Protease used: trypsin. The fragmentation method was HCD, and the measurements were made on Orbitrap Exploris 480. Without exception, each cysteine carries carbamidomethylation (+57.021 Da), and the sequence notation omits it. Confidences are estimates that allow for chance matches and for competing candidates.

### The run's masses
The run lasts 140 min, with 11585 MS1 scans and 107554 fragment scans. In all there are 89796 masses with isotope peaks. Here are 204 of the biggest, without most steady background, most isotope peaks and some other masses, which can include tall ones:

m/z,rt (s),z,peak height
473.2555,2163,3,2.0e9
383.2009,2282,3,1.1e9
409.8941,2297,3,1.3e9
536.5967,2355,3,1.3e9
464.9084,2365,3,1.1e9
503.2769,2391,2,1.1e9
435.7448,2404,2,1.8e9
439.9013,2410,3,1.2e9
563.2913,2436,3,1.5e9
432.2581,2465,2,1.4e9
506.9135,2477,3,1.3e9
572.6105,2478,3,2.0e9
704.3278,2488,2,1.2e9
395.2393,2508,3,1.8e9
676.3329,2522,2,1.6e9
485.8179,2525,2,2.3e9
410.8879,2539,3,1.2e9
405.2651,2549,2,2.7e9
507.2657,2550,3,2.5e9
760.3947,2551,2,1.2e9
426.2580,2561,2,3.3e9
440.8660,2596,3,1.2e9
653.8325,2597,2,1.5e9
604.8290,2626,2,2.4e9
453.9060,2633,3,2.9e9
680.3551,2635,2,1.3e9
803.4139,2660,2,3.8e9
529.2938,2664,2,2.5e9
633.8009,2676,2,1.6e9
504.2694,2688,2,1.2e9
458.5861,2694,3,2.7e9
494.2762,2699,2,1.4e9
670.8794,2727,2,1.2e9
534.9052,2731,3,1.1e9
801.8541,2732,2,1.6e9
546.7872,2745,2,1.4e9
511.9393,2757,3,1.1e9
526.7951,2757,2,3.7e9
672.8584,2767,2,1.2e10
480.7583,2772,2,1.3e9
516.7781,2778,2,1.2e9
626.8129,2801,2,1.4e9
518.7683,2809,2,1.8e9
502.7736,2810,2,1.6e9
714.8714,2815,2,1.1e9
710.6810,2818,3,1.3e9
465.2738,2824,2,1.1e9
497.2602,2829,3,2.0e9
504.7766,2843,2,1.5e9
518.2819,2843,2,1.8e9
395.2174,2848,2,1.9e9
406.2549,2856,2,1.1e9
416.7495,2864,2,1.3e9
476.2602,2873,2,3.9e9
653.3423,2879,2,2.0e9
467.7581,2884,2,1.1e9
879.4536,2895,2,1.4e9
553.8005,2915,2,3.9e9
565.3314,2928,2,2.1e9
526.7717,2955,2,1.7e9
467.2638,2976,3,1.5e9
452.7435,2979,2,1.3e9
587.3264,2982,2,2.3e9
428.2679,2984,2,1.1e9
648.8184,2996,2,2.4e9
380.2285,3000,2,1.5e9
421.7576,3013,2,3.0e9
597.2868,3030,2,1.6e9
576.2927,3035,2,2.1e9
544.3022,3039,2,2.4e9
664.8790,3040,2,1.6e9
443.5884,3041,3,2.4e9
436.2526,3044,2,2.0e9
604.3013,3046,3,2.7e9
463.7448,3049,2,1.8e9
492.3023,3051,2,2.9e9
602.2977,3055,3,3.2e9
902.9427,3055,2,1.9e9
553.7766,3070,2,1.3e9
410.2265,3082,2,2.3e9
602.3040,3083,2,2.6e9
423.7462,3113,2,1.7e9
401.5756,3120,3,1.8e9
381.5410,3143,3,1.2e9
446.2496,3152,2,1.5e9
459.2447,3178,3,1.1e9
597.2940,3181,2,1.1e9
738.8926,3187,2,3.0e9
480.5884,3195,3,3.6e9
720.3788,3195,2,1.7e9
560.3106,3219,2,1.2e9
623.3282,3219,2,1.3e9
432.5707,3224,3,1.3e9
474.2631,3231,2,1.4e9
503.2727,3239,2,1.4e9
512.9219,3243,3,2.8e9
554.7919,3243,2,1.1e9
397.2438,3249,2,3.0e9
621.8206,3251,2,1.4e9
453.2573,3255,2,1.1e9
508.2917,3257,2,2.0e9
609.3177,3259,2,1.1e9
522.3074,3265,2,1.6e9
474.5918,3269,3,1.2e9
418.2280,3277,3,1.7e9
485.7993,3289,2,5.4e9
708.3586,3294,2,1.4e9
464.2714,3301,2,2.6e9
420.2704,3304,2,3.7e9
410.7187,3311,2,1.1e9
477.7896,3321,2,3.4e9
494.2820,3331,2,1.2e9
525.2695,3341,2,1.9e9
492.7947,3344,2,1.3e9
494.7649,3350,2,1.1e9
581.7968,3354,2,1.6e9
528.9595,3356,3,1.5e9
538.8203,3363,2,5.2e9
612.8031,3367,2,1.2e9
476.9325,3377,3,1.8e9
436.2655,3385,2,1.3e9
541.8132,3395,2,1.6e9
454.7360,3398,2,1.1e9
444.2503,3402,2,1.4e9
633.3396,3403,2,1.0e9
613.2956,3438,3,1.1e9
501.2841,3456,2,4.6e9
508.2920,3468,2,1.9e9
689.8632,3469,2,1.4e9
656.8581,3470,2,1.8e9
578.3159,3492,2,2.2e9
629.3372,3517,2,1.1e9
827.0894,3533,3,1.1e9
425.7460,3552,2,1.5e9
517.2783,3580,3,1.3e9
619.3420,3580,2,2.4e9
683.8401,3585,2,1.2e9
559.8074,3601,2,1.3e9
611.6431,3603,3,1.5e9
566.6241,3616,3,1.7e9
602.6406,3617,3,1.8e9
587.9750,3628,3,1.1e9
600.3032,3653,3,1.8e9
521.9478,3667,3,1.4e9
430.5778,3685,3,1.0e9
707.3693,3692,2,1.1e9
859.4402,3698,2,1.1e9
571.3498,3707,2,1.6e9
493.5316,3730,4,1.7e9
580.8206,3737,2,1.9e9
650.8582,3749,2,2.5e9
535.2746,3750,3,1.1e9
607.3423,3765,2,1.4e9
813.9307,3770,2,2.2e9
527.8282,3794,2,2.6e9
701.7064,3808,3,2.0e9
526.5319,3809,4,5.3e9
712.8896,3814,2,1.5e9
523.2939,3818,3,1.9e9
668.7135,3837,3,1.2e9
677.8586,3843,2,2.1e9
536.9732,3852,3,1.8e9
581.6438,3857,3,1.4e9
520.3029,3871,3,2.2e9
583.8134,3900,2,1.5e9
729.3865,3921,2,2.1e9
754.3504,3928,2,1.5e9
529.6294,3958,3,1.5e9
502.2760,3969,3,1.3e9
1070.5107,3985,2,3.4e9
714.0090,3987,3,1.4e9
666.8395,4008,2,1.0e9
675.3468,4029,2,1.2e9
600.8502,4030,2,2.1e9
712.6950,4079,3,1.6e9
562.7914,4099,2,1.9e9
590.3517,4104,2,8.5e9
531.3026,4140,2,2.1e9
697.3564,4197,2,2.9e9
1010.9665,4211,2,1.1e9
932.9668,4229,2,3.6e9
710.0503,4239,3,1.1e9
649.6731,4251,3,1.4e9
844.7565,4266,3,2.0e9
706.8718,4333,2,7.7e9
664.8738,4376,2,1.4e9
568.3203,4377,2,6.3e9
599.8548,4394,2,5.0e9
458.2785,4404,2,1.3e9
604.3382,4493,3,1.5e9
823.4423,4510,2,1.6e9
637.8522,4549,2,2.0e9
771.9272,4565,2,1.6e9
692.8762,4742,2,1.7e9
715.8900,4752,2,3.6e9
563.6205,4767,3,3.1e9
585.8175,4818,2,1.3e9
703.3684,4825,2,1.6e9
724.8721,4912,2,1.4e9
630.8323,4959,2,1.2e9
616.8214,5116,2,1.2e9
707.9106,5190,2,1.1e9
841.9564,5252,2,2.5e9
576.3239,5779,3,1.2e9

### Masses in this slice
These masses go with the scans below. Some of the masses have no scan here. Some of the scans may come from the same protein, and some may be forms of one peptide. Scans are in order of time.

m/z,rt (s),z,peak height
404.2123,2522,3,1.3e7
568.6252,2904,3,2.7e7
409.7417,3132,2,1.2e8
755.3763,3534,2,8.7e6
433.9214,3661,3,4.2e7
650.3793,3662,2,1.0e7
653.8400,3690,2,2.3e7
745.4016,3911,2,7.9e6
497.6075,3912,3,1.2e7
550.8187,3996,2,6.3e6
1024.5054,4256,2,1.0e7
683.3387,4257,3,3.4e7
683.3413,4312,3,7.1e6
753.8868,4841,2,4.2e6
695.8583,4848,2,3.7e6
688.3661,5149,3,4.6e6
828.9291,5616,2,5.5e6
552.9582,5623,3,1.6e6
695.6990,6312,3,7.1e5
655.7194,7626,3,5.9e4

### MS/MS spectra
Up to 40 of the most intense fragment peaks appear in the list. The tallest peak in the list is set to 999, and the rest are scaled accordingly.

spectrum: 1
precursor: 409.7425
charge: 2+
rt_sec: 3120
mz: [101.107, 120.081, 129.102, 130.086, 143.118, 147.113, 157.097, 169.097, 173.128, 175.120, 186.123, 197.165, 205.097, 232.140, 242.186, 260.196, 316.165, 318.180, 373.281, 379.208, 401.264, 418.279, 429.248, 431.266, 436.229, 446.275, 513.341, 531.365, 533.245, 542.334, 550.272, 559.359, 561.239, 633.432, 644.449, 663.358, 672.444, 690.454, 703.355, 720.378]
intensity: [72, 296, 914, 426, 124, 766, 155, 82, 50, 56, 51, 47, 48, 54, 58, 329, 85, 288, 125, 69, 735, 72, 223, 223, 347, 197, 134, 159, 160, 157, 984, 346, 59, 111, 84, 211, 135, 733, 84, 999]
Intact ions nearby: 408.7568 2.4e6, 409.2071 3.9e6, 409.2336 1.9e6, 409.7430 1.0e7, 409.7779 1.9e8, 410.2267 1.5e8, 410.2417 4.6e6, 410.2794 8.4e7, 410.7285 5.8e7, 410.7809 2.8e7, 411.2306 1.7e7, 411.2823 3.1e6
What each peak is: 101.11 = imm(K) | 120.08 = imm(F) | 129.10 = y_1-H2O | 130.09 = y_1-NH3 | 147.11 = y_1 | 513.34 = y_5
Sequence: TGFPVVAK
Estimated confidence: likely, 75%
Alternatives: KGMELIK [unlikely, 10%]
Protein: CoA-binding protein (DWX27_20995, A0AAQ0LK12, Bacteroides intestinalis), if the peptide is right
Another precursor seems to contribute: VGINGFGR (2+), giving 157.10 = b_2 | 175.12 = y_1 | 232.14 = y_2 | 379.21 = y_3 | 436.23 = y_4 | 550.27 = y_5 | 663.36 = y_6 | 720.38 = y_7

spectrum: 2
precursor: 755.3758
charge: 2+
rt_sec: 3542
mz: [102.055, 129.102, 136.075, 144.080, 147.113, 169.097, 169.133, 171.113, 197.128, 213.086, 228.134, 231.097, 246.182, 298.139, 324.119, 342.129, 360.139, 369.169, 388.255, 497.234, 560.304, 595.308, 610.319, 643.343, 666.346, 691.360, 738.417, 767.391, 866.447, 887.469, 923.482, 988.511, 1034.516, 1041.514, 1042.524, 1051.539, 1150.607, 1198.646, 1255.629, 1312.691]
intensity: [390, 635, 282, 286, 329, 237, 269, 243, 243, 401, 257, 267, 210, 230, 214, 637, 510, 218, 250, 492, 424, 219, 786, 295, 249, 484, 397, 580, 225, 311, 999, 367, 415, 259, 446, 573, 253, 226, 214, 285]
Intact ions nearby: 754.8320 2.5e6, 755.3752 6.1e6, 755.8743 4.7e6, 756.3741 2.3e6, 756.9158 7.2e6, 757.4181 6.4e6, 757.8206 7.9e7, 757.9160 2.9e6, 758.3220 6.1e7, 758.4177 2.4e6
What each peak is: 102.06 = a_1 | 129.10 = y_1-H2O | 136.08 = imm(Y) | 147.11 = y_1 | 213.09 = b_2-H2O | 228.13 = int(VQ) | 231.10 = b_2 | 246.18 = y_2 | 342.13 = b_3-H2O | 360.14 = b_3 | 595.31 = y_5 | 666.35 = y_6 | 767.39 = y_7 | 923.48 = y_9 | 1034.52 = y_10-NH3 | 1051.54 = y_10 | 1150.61 = y_11
Sequence: ETEVQGVTAYADVK
Estimated confidence: confident, 99%
Protein: CoA-binding protein (DWX27_20995, A0AAQ0LK12, Bacteroides intestinalis)

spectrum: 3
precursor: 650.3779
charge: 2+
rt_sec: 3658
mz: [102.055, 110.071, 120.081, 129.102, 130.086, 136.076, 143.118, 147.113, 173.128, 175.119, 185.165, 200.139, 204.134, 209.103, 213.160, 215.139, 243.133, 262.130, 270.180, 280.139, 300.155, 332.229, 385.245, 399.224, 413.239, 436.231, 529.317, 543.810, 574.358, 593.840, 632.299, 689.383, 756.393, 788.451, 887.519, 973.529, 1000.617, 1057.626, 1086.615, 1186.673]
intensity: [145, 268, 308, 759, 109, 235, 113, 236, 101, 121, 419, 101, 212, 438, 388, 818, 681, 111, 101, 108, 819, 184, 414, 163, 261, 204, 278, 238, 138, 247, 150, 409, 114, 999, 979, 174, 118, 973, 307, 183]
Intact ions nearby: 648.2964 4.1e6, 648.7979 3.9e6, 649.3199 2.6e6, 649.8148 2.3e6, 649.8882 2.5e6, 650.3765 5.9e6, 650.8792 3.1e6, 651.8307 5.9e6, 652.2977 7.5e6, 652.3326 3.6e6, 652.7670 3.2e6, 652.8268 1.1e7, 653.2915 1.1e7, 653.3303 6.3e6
What each peak is: 102.06 = imm(E) | 129.10 = y_1-H2O | 130.09 = y_1-NH3 | 147.11 = y_1 | 185.17 = int(LV-CO) | 204.13 = y_2 | 213.16 = int(LV) | 215.14 = a_2 | 243.13 = b_2 | 270.18 = int(GLV) | 300.16 = b_3 | 332.23 = y_3 | 385.25 = a_4 | 399.22 = int(EGLV) | 413.24 = b_4 | 529.32 = y_10²⁺ | 574.36 = y_5 | 593.84 = y_11²⁺ | 689.38 = y_6 | 788.45 = y_7 | 887.52 = y_8 | 1057.63 = y_10 | 1186.67 = y_11
Sequence: LEGLVVDELKGK
Estimated confidence: confident, 99%
Protein: CoA-binding protein (DWX27_20995, A0AAQ0LK12, Bacteroides intestinalis)

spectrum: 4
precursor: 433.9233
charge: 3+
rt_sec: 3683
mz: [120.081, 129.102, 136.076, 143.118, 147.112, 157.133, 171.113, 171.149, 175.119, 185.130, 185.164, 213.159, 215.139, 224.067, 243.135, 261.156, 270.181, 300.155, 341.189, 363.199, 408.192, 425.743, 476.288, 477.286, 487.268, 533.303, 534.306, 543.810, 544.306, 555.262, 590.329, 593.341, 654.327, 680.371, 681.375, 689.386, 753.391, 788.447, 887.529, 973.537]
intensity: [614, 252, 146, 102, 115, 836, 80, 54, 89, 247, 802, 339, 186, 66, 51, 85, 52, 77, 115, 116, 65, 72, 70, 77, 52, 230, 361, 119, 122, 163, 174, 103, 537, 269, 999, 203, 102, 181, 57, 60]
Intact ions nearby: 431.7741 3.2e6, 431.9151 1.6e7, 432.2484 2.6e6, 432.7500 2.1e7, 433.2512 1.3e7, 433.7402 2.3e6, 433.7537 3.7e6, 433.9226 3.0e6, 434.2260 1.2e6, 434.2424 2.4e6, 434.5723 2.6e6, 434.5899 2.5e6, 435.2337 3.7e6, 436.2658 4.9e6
Same neutral mass as scan 3, in a different charge state and at about the same time. Shared peaks include that scan's b_2, b_3, y_1, y_6, y_7 and y_8.
What each peak is: 129.10 = y_1-H2O | 147.11 = y_1 | 215.14 = a_2 | 243.14 = b_2 | 300.16 = b_3 | 689.39 = y_6 | 788.45 = y_7 | 887.53 = y_8
Sequence: LEGLVVDELKGK
Estimated confidence: probable, 90%
Protein: CoA-binding protein (DWX27_20995, A0AAQ0LK12, Bacteroides intestinalis)

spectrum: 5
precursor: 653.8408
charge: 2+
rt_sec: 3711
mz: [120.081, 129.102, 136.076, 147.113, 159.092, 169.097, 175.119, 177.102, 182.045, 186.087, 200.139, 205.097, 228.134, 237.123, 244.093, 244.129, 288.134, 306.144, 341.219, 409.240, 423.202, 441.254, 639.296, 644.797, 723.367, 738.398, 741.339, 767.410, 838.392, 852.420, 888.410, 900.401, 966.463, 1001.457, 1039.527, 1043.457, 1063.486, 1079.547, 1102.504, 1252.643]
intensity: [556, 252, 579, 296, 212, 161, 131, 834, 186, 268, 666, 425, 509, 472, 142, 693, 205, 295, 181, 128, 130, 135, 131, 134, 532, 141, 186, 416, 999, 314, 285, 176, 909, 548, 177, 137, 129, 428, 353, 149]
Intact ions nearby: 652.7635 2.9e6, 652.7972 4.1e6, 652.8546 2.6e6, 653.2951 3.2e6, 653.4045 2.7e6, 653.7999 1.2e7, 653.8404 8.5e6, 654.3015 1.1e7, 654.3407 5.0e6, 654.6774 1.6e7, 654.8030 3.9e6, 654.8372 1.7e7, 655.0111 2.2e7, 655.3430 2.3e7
What each peak is: 136.08 = imm(Y) | 175.12 = y_1 | 200.14 = a_2 | 228.13 = b_2 | 341.22 = b_3 | 852.42 = y_8 | 966.46 = y_9 | 1079.55 = y_10
Sequence: NLINGGYTGELR
Estimated confidence: probable, 90%
Protein: CoA-binding protein (DWX27_20995, A0AAQ0LK12, Bacteroides intestinalis)
Another precursor seems to contribute: GFTYDAGADYVK (2+), giving 147.11 = y_1 | 205.10 = b_2 | 306.14 = b_3 | 723.37 = y_7 | 838.39 = y_8 | 1001.46 = y_9 | 1102.50 = y_10

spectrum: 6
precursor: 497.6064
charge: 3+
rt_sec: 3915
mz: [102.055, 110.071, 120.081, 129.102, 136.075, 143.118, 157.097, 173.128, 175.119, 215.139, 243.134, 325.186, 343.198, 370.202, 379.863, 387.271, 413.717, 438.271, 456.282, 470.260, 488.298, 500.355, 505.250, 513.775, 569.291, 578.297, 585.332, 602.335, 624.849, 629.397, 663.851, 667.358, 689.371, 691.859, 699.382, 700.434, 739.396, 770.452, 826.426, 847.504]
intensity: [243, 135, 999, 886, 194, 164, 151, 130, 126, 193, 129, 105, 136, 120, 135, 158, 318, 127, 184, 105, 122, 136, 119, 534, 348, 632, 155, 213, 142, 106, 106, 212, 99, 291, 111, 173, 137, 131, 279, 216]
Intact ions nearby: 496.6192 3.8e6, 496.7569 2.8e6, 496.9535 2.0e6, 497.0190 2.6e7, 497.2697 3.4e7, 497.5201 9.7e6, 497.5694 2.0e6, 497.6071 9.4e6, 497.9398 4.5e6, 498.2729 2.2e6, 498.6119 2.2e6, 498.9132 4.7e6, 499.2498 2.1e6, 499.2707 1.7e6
What each peak is: 102.06 = imm(E) | 120.08 = imm(F) | 129.10 = a_2 | 157.10 = b_2 | 175.12 = y_1 | 387.27 = y_3 | 488.30 = y_8²⁺ | 500.36 = y_4 | 629.40 = y_5 | 667.36 = y_11²⁺ | 700.43 = y_6 | 847.50 = y_7
Sequence: GVNEDKFAEIIVR as its M+1 isotope
Estimated confidence: confident, 99%
Protein: CoA-binding protein (DWX27_20995, A0AAQ0LK12, Bacteroides intestinalis)

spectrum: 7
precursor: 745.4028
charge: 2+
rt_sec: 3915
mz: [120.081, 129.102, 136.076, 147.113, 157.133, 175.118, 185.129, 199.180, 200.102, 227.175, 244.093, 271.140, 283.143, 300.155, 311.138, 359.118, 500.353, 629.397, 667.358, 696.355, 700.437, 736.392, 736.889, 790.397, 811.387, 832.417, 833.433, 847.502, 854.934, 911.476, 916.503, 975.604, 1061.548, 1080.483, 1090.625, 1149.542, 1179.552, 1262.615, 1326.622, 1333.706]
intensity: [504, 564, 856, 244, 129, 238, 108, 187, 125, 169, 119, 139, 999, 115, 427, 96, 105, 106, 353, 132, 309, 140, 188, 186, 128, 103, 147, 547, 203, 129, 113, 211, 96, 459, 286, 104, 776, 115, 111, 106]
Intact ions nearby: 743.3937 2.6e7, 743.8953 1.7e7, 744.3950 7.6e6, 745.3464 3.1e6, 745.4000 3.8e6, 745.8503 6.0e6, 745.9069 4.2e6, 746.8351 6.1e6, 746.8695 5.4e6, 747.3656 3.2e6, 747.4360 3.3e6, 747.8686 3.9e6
What each peak is: 120.08 = imm(F) | 129.10 = a_2 | 175.12 = y_1 | 271.14 = b_3 | 359.12 = int(NED) | 500.35 = y_4 | 629.40 = y_5 | 667.36 = y_11²⁺ | 700.44 = y_6 | 736.39 = p-H2O²⁺ | 736.89 = p-NH3²⁺ | 847.50 = y_7 | 975.60 = y_8 | 1090.63 = y_9 | 1333.71 = y_11
Sequence: GVNEDKFAEIIVR
Estimated confidence: confident, 99%
Protein: CoA-binding protein (DWX27_20995, A0AAQ0LK12, Bacteroides intestinalis)

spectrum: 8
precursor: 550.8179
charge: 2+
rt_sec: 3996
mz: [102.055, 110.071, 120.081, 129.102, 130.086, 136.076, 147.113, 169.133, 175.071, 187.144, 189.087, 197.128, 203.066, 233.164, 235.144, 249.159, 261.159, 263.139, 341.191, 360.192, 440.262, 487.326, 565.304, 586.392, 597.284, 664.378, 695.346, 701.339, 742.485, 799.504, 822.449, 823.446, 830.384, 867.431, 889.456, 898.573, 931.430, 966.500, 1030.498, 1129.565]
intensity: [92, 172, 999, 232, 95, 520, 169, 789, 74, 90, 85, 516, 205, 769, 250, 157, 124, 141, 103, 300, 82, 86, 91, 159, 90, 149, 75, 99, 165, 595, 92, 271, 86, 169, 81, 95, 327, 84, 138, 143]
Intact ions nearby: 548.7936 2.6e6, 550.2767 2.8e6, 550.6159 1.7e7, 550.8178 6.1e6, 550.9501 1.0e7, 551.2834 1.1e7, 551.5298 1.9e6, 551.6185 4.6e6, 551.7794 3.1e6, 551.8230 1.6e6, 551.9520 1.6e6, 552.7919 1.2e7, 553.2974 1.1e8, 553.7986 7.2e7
What each peak is: 129.10 = y_1-H2O | 130.09 = y_1-NH3 | 147.11 = y_1 | 175.07 = a_2 | 203.07 = b_2 | 487.33 = y_4 | 586.39 = y_5 | 742.49 = y_7 | 799.50 = y_8 | 898.57 = y_9
Sequence: SDVGGVVLNIK
Estimated confidence: confident, 99%
Protein: CoA-binding protein (DWX27_20995, A0AAQ0LK12, Bacteroides intestinalis)
Another precursor seems to contribute: FIPVYVTENM[+15.9949]VGHK (3+), giving 261.16 = b_2 | 341.19 = y_3 | 440.26 = y_4 | 701.34 = y_6 | 830.38 = y_7 | 931.43 = y_8 | 1030.50 = y_9

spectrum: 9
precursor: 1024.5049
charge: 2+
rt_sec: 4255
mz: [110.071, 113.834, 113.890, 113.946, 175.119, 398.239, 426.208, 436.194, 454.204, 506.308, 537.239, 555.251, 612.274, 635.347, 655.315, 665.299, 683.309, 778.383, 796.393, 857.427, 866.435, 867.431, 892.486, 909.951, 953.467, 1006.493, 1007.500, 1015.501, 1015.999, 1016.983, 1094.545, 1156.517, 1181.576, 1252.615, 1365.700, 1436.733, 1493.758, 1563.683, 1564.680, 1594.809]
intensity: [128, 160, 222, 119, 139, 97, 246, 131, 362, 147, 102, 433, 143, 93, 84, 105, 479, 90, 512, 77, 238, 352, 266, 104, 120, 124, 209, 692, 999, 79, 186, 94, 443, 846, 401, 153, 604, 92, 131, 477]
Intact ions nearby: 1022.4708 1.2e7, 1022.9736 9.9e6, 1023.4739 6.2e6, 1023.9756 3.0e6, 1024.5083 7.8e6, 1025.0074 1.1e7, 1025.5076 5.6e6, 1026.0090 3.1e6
What each peak is: 110.07 = imm(H) | 175.12 = y_1 | 426.21 = a_5 | 436.19 = b_5-H2O | 454.20 = b_5 | 506.31 = y_4 | 537.24 = b_6-H2O | 555.25 = b_6 | 612.27 = b_7 | 635.35 = y_5 | 655.32 = a_8 | 665.30 = b_8-H2O | 683.31 = b_8 | 778.38 = b_9-H2O | 796.39 = b_9 | 857.43 = y_17-H2O²⁺ | 866.44 = y_17²⁺ | 867.43 = b_10 | 892.49 = y_8 | 909.95 = y_18²⁺ | 953.47 = y_19²⁺ | 1015.50 = p-H2O²⁺ | 1016.00 = p-NH3²⁺ | 1094.55 = y_10 | 1156.52 = b_13 | 1181.58 = y_11 | 1252.62 = y_12 | 1365.70 = y_13 | 1436.73 = y_14 | 1493.76 = y_15 | 1594.81 = y_16
Sequence: AASSHTGAIASSDSAVEALFR
Estimated confidence: confident, 99%
Protein: CoA-binding protein (DWX27_20995, A0AAQ0LK12, Bacteroides intestinalis)

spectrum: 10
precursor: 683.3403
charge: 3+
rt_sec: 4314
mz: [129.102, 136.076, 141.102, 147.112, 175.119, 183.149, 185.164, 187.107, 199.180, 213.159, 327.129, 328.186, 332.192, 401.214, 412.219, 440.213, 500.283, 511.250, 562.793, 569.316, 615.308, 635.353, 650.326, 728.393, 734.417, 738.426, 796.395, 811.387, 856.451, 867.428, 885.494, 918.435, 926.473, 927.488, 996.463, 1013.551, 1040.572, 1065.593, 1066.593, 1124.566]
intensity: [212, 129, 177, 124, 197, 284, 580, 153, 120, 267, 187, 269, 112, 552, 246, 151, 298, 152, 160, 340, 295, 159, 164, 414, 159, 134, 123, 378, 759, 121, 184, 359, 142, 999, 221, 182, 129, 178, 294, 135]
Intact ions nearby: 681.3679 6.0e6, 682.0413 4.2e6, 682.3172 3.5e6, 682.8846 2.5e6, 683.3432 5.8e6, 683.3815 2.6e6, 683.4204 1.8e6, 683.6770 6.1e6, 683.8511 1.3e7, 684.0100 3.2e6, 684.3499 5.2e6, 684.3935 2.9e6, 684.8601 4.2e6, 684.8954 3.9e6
The same neutral mass as scan 9, in a different charge state. The peaks in common include that scan's b_9, b_10, y_1 and y_5.
What each peak is: 175.12 = y_1 | 635.35 = y_5 | 734.42 = y_6 | 796.40 = b_9 | 867.43 = b_10
Sequence: AASSHTGAIASSDSAVEALFR
Estimated confidence: probable, 90%
Protein: CoA-binding protein (DWX27_20995, A0AAQ0LK12, Bacteroides intestinalis)
Another precursor seems to contribute: DGGPIAQLDVPER (2+), giving 327.13 = b_4 | 401.21 = y_3 | 440.21 = b_5 | 500.28 = y_4 | 511.25 = b_6 | 615.31 = y_5 | 728.39 = y_6 | 856.45 = y_7 | 927.49 = y_8 | 1040.57 = y_9

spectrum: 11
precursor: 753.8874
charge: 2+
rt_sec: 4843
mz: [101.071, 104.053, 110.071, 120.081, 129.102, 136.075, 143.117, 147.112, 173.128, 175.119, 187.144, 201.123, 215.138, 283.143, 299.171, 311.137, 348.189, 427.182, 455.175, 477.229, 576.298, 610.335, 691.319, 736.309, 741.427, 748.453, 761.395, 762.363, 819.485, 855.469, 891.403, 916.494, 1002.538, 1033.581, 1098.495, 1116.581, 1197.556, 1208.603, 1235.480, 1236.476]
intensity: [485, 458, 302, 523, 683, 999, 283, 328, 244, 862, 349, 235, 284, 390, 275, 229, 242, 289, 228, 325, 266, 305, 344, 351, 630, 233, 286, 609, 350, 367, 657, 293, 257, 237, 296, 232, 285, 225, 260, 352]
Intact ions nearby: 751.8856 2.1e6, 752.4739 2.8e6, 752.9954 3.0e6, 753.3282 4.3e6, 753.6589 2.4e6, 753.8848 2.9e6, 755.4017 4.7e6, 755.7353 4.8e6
What each peak is: 120.08 = imm(F) | 175.12 = y_1 | 741.43 = y_6 | 855.47 = y_7 | 1002.54 = y_8 | 1116.58 = y_9
Sequence: AFATNFNPEINIR
Estimated confidence: probable, 90%
Protein: Saccharopine dehydrogenase family protein (DW712_03710, A0A414LIG6, Bacteroides intestinalis)
Another precursor seems to contribute: YDTMHGQFDGTIEADVENSK (3+), giving 147.11 = y_1 | 348.19 = y_3 | 477.23 = y_4 | 576.30 = y_5 | 762.36 = y_7 | 891.40 = y_8

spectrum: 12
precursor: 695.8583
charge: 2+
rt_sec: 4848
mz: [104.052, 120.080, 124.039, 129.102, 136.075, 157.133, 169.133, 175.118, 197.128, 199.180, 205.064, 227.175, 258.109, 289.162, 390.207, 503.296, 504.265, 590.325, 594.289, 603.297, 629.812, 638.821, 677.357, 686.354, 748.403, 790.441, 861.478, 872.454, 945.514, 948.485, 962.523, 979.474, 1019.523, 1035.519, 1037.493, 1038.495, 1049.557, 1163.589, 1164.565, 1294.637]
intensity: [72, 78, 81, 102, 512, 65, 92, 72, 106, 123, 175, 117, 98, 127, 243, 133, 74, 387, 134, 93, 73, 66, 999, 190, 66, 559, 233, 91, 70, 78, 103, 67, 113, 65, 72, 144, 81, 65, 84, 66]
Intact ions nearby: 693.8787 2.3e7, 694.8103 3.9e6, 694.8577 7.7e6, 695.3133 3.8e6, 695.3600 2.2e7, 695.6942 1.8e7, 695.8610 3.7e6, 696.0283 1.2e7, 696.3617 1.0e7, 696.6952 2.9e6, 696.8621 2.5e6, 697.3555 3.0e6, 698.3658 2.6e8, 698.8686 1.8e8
What each peak is: none made
Sequence: not identified

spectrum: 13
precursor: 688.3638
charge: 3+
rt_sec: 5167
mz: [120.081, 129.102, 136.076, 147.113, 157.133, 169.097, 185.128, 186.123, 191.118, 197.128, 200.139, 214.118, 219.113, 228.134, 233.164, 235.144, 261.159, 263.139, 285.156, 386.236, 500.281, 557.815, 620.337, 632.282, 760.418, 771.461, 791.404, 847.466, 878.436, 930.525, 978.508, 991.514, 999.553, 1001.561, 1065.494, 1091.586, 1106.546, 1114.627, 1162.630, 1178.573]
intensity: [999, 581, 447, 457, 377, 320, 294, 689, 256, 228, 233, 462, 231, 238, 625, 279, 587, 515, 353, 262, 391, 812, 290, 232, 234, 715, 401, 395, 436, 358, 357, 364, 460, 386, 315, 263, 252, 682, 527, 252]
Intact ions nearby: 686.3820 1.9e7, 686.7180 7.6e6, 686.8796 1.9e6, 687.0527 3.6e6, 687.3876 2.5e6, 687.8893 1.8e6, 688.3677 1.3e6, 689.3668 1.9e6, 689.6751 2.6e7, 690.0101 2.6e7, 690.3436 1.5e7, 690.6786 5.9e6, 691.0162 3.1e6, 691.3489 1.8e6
What each peak is: 120.08 = imm(F) | 129.10 = y_1-H2O | 147.11 = y_1 | 191.12 = a_2 | 219.11 = b_2 | 386.24 = y_7²⁺ | 771.46 = y_7 | 1065.49 = b_9 | 1178.57 = b_10
Sequence: FATEIKEMDINPLLATEK
Estimated confidence: probable, 90%
Protein: CoA-binding protein (DWX27_20995, A0AAQ0LK12, Bacteroides intestinalis)
Another precursor seems to contribute: GVLDLSPNEYLR (2+), giving 791.40 = y_6 | 878.44 = y_7 | 991.51 = y_8 | 1106.55 = y_9

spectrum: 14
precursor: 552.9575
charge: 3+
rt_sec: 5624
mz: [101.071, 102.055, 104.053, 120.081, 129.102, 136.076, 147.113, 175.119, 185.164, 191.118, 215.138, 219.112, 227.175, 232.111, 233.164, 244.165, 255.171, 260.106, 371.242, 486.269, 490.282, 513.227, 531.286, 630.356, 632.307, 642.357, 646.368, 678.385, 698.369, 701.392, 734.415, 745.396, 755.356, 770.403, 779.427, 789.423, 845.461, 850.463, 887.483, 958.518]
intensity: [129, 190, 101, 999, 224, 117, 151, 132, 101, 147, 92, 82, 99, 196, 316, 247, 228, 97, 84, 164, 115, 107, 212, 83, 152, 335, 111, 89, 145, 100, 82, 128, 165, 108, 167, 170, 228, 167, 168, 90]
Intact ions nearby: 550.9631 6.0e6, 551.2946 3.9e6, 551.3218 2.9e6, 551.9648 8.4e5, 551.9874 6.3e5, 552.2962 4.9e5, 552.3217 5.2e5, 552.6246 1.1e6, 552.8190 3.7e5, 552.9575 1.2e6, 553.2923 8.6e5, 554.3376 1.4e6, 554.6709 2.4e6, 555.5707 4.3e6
What each peak is: 102.06 = imm(E) | 120.08 = imm(F) | 175.12 = y_1 | 371.24 = y_3 | 486.27 = y_4 | 513.23 = b_5 | 642.36 = y_6 | 755.36 = b_7 | 789.42 = y_7
Sequence: PATNEIELFGVDVPR
Estimated confidence: confident, 99%
Protein: CoA-binding protein (DWX27_20995, A0AAQ0LK12, Bacteroides intestinalis)

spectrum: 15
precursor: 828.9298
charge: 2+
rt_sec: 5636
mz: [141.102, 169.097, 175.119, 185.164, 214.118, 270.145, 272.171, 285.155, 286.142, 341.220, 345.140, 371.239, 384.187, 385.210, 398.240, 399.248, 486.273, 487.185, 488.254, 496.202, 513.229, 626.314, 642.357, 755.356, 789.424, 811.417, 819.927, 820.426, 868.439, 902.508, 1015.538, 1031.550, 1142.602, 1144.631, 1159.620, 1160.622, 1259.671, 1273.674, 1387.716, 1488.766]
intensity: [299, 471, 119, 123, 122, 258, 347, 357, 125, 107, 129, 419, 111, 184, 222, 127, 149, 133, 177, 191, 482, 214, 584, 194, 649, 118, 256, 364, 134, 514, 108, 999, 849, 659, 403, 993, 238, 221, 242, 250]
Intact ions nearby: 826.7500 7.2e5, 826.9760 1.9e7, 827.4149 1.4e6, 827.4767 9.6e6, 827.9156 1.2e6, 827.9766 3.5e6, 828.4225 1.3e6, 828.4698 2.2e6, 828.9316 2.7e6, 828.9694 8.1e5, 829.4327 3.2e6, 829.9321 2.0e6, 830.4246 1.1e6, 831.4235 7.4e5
Same neutral mass as scan 14, in a different charge state and at about the same time. The peaks in common include scan 14's b_5, b_7, y_1, y_3, y_6 and y_7.
What each peak is: 141.10 = a_2 | 169.10 = b_2 | 175.12 = y_1 | 270.15 = b_3 | 272.17 = y_2 | 345.14 = int(TNE) | 371.24 = y_3 | 384.19 = b_4 | 496.20 = b_5-NH3 | 513.23 = b_5 | 626.31 = b_6 | 642.36 = y_6 | 755.36 = b_7 | 789.42 = y_7 | 819.93 = p-H2O²⁺ | 820.43 = p-NH3²⁺ | 868.44 = b_8 | 902.51 = y_8 | 1031.55 = y_9 | 1144.63 = y_10 | 1273.67 = y_11 | 1387.72 = y_12 | 1488.77 = y_13
Sequence: PATNEIELFGVDVPR
Estimated confidence: confident, 99%
Protein: CoA-binding protein (DWX27_20995, A0AAQ0LK12, Bacteroides intestinalis)

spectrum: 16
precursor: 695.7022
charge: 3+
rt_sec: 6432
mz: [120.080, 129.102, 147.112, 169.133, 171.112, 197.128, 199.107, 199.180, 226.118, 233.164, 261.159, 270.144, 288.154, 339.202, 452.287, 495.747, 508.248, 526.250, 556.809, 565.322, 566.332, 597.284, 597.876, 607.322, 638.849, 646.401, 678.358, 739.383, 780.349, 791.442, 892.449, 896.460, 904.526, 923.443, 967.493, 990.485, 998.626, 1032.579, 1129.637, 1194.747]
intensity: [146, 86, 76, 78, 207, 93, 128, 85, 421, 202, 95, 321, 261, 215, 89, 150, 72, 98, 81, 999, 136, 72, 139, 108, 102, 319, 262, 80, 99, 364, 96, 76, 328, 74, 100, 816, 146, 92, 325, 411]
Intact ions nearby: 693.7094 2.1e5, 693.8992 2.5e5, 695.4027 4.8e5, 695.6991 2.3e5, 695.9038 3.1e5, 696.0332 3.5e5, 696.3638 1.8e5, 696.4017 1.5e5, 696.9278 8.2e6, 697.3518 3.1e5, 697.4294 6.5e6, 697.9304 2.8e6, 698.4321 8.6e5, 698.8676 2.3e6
What each peak is: 226.12 = b_3 | 892.45 = b_10 | 896.46 = y_8 | 967.49 = y_9
Sequence: PGAAVGNPIDILATGTPDHLR
Estimated confidence: possible, 60%
Protein: CoA-binding protein (DWX27_20995, A0AAQ0LK12, Bacteroides intestinalis), if the peptide is right

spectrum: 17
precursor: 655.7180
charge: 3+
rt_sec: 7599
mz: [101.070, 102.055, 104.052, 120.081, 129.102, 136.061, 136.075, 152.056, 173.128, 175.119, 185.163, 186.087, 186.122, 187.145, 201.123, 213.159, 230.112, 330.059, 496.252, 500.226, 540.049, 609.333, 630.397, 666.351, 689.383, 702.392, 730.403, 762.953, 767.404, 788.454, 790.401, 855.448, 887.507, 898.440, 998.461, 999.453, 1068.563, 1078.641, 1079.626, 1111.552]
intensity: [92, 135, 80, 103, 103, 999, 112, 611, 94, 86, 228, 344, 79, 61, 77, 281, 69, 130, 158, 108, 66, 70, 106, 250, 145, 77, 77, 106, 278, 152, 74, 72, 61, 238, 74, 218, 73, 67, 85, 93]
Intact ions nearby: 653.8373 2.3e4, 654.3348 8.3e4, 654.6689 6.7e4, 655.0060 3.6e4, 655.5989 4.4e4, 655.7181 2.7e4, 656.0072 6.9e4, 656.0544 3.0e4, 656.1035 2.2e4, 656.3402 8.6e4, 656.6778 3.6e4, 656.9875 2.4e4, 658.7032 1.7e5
Relative to scan 3, this peptide measures about 665.39 Da heavier. Recurring here: scan 3's y_6, y_7 and y_8. Moved by the same mass: that scan's b_4 to 1078.64 (b_11 here).
What each peak is: 102.06 = imm(E) | 129.10 = y_1-H2O | 186.12 = y_2-H2O | 689.38 = y_6 | 762.95 = y_14²⁺ | 788.45 = y_7 | 887.51 = y_8 | 1078.64 = b_11
Sequence: GGLNVPKLEGLVVDELKGK
Estimated confidence: possible, 60%
Protein: CoA-binding protein (DWX27_20995, A0AAQ0LK12, Bacteroides intestinalis), if the peptide is right
Another precursor seems to contribute: GQVTELGAVNVMTGIYTGR (3+), giving 175.12 = y_1 | 186.09 = b_2 | 496.25 = y_4 | 609.33 = y_5 | 767.40 = y_7 | 898.44 = y_8 | 1068.56 = b_11 | 1111.55 = y_10

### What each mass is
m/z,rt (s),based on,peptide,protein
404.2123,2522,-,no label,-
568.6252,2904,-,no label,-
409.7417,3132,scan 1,TGFPVVAK (uncertain),"CoA-binding protein (A0AAQ0LK12), if the peptide is right"
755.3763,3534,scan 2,ETEVQGVTAYADVK,CoA-binding protein (A0AAQ0LK12)
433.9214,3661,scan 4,LEGLVVDELKGK,CoA-binding protein (A0AAQ0LK12)
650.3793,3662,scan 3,LEGLVVDELKGK,CoA-binding protein (A0AAQ0LK12)
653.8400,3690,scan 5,NLINGGYTGELR,CoA-binding protein (A0AAQ0LK12)
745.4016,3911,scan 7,GVNEDKFAEIIVR,CoA-binding protein (A0AAQ0LK12)
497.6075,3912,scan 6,GVNEDKFAEIIVR as its M+1 isotope,CoA-binding protein (A0AAQ0LK12)
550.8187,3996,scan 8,SDVGGVVLNIK,CoA-binding protein (A0AAQ0LK12)
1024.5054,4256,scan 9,AASSHTGAIASSDSAVEALFR,CoA-binding protein (A0AAQ0LK12)
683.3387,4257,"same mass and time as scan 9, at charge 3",AASSHTGAIASSDSAVEALFR,CoA-binding protein (A0AAQ0LK12)
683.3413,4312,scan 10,AASSHTGAIASSDSAVEALFR,CoA-binding protein (A0AAQ0LK12)
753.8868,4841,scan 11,AFATNFNPEINIR,Saccharopine dehydrogenase family protein (A0A414LIG6)
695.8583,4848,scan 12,no label,-
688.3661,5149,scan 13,FATEIKEMDINPLLATEK,CoA-binding protein (A0AAQ0LK12)
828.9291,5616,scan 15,PATNEIELFGVDVPR,CoA-binding protein (A0AAQ0LK12)
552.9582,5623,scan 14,PATNEIELFGVDVPR,CoA-binding protein (A0AAQ0LK12)
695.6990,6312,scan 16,PGAAVGNPIDILATGTPDHLR (uncertain),"CoA-binding protein (A0AAQ0LK12), if the peptide is right"
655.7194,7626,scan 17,GGLNVPKLEGLVVDELKGK (uncertain),"CoA-binding protein (A0AAQ0LK12), if the peptide is right"

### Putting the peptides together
- Scans 2, 3, 4, 5, 6, 7, 8, 9, 10, 13, 14 and 15: 8 peptides of CoA-binding protein (DWX27_20995, A0AAQ0LK12, Bacteroides intestinalis). These scans cover residues 31-42, 48-61, 254-274, 331-342, 455-469, 533-543, 637-649 and 656-673 of its 687 residues. Scans 1, 16 and 17 may belong here too.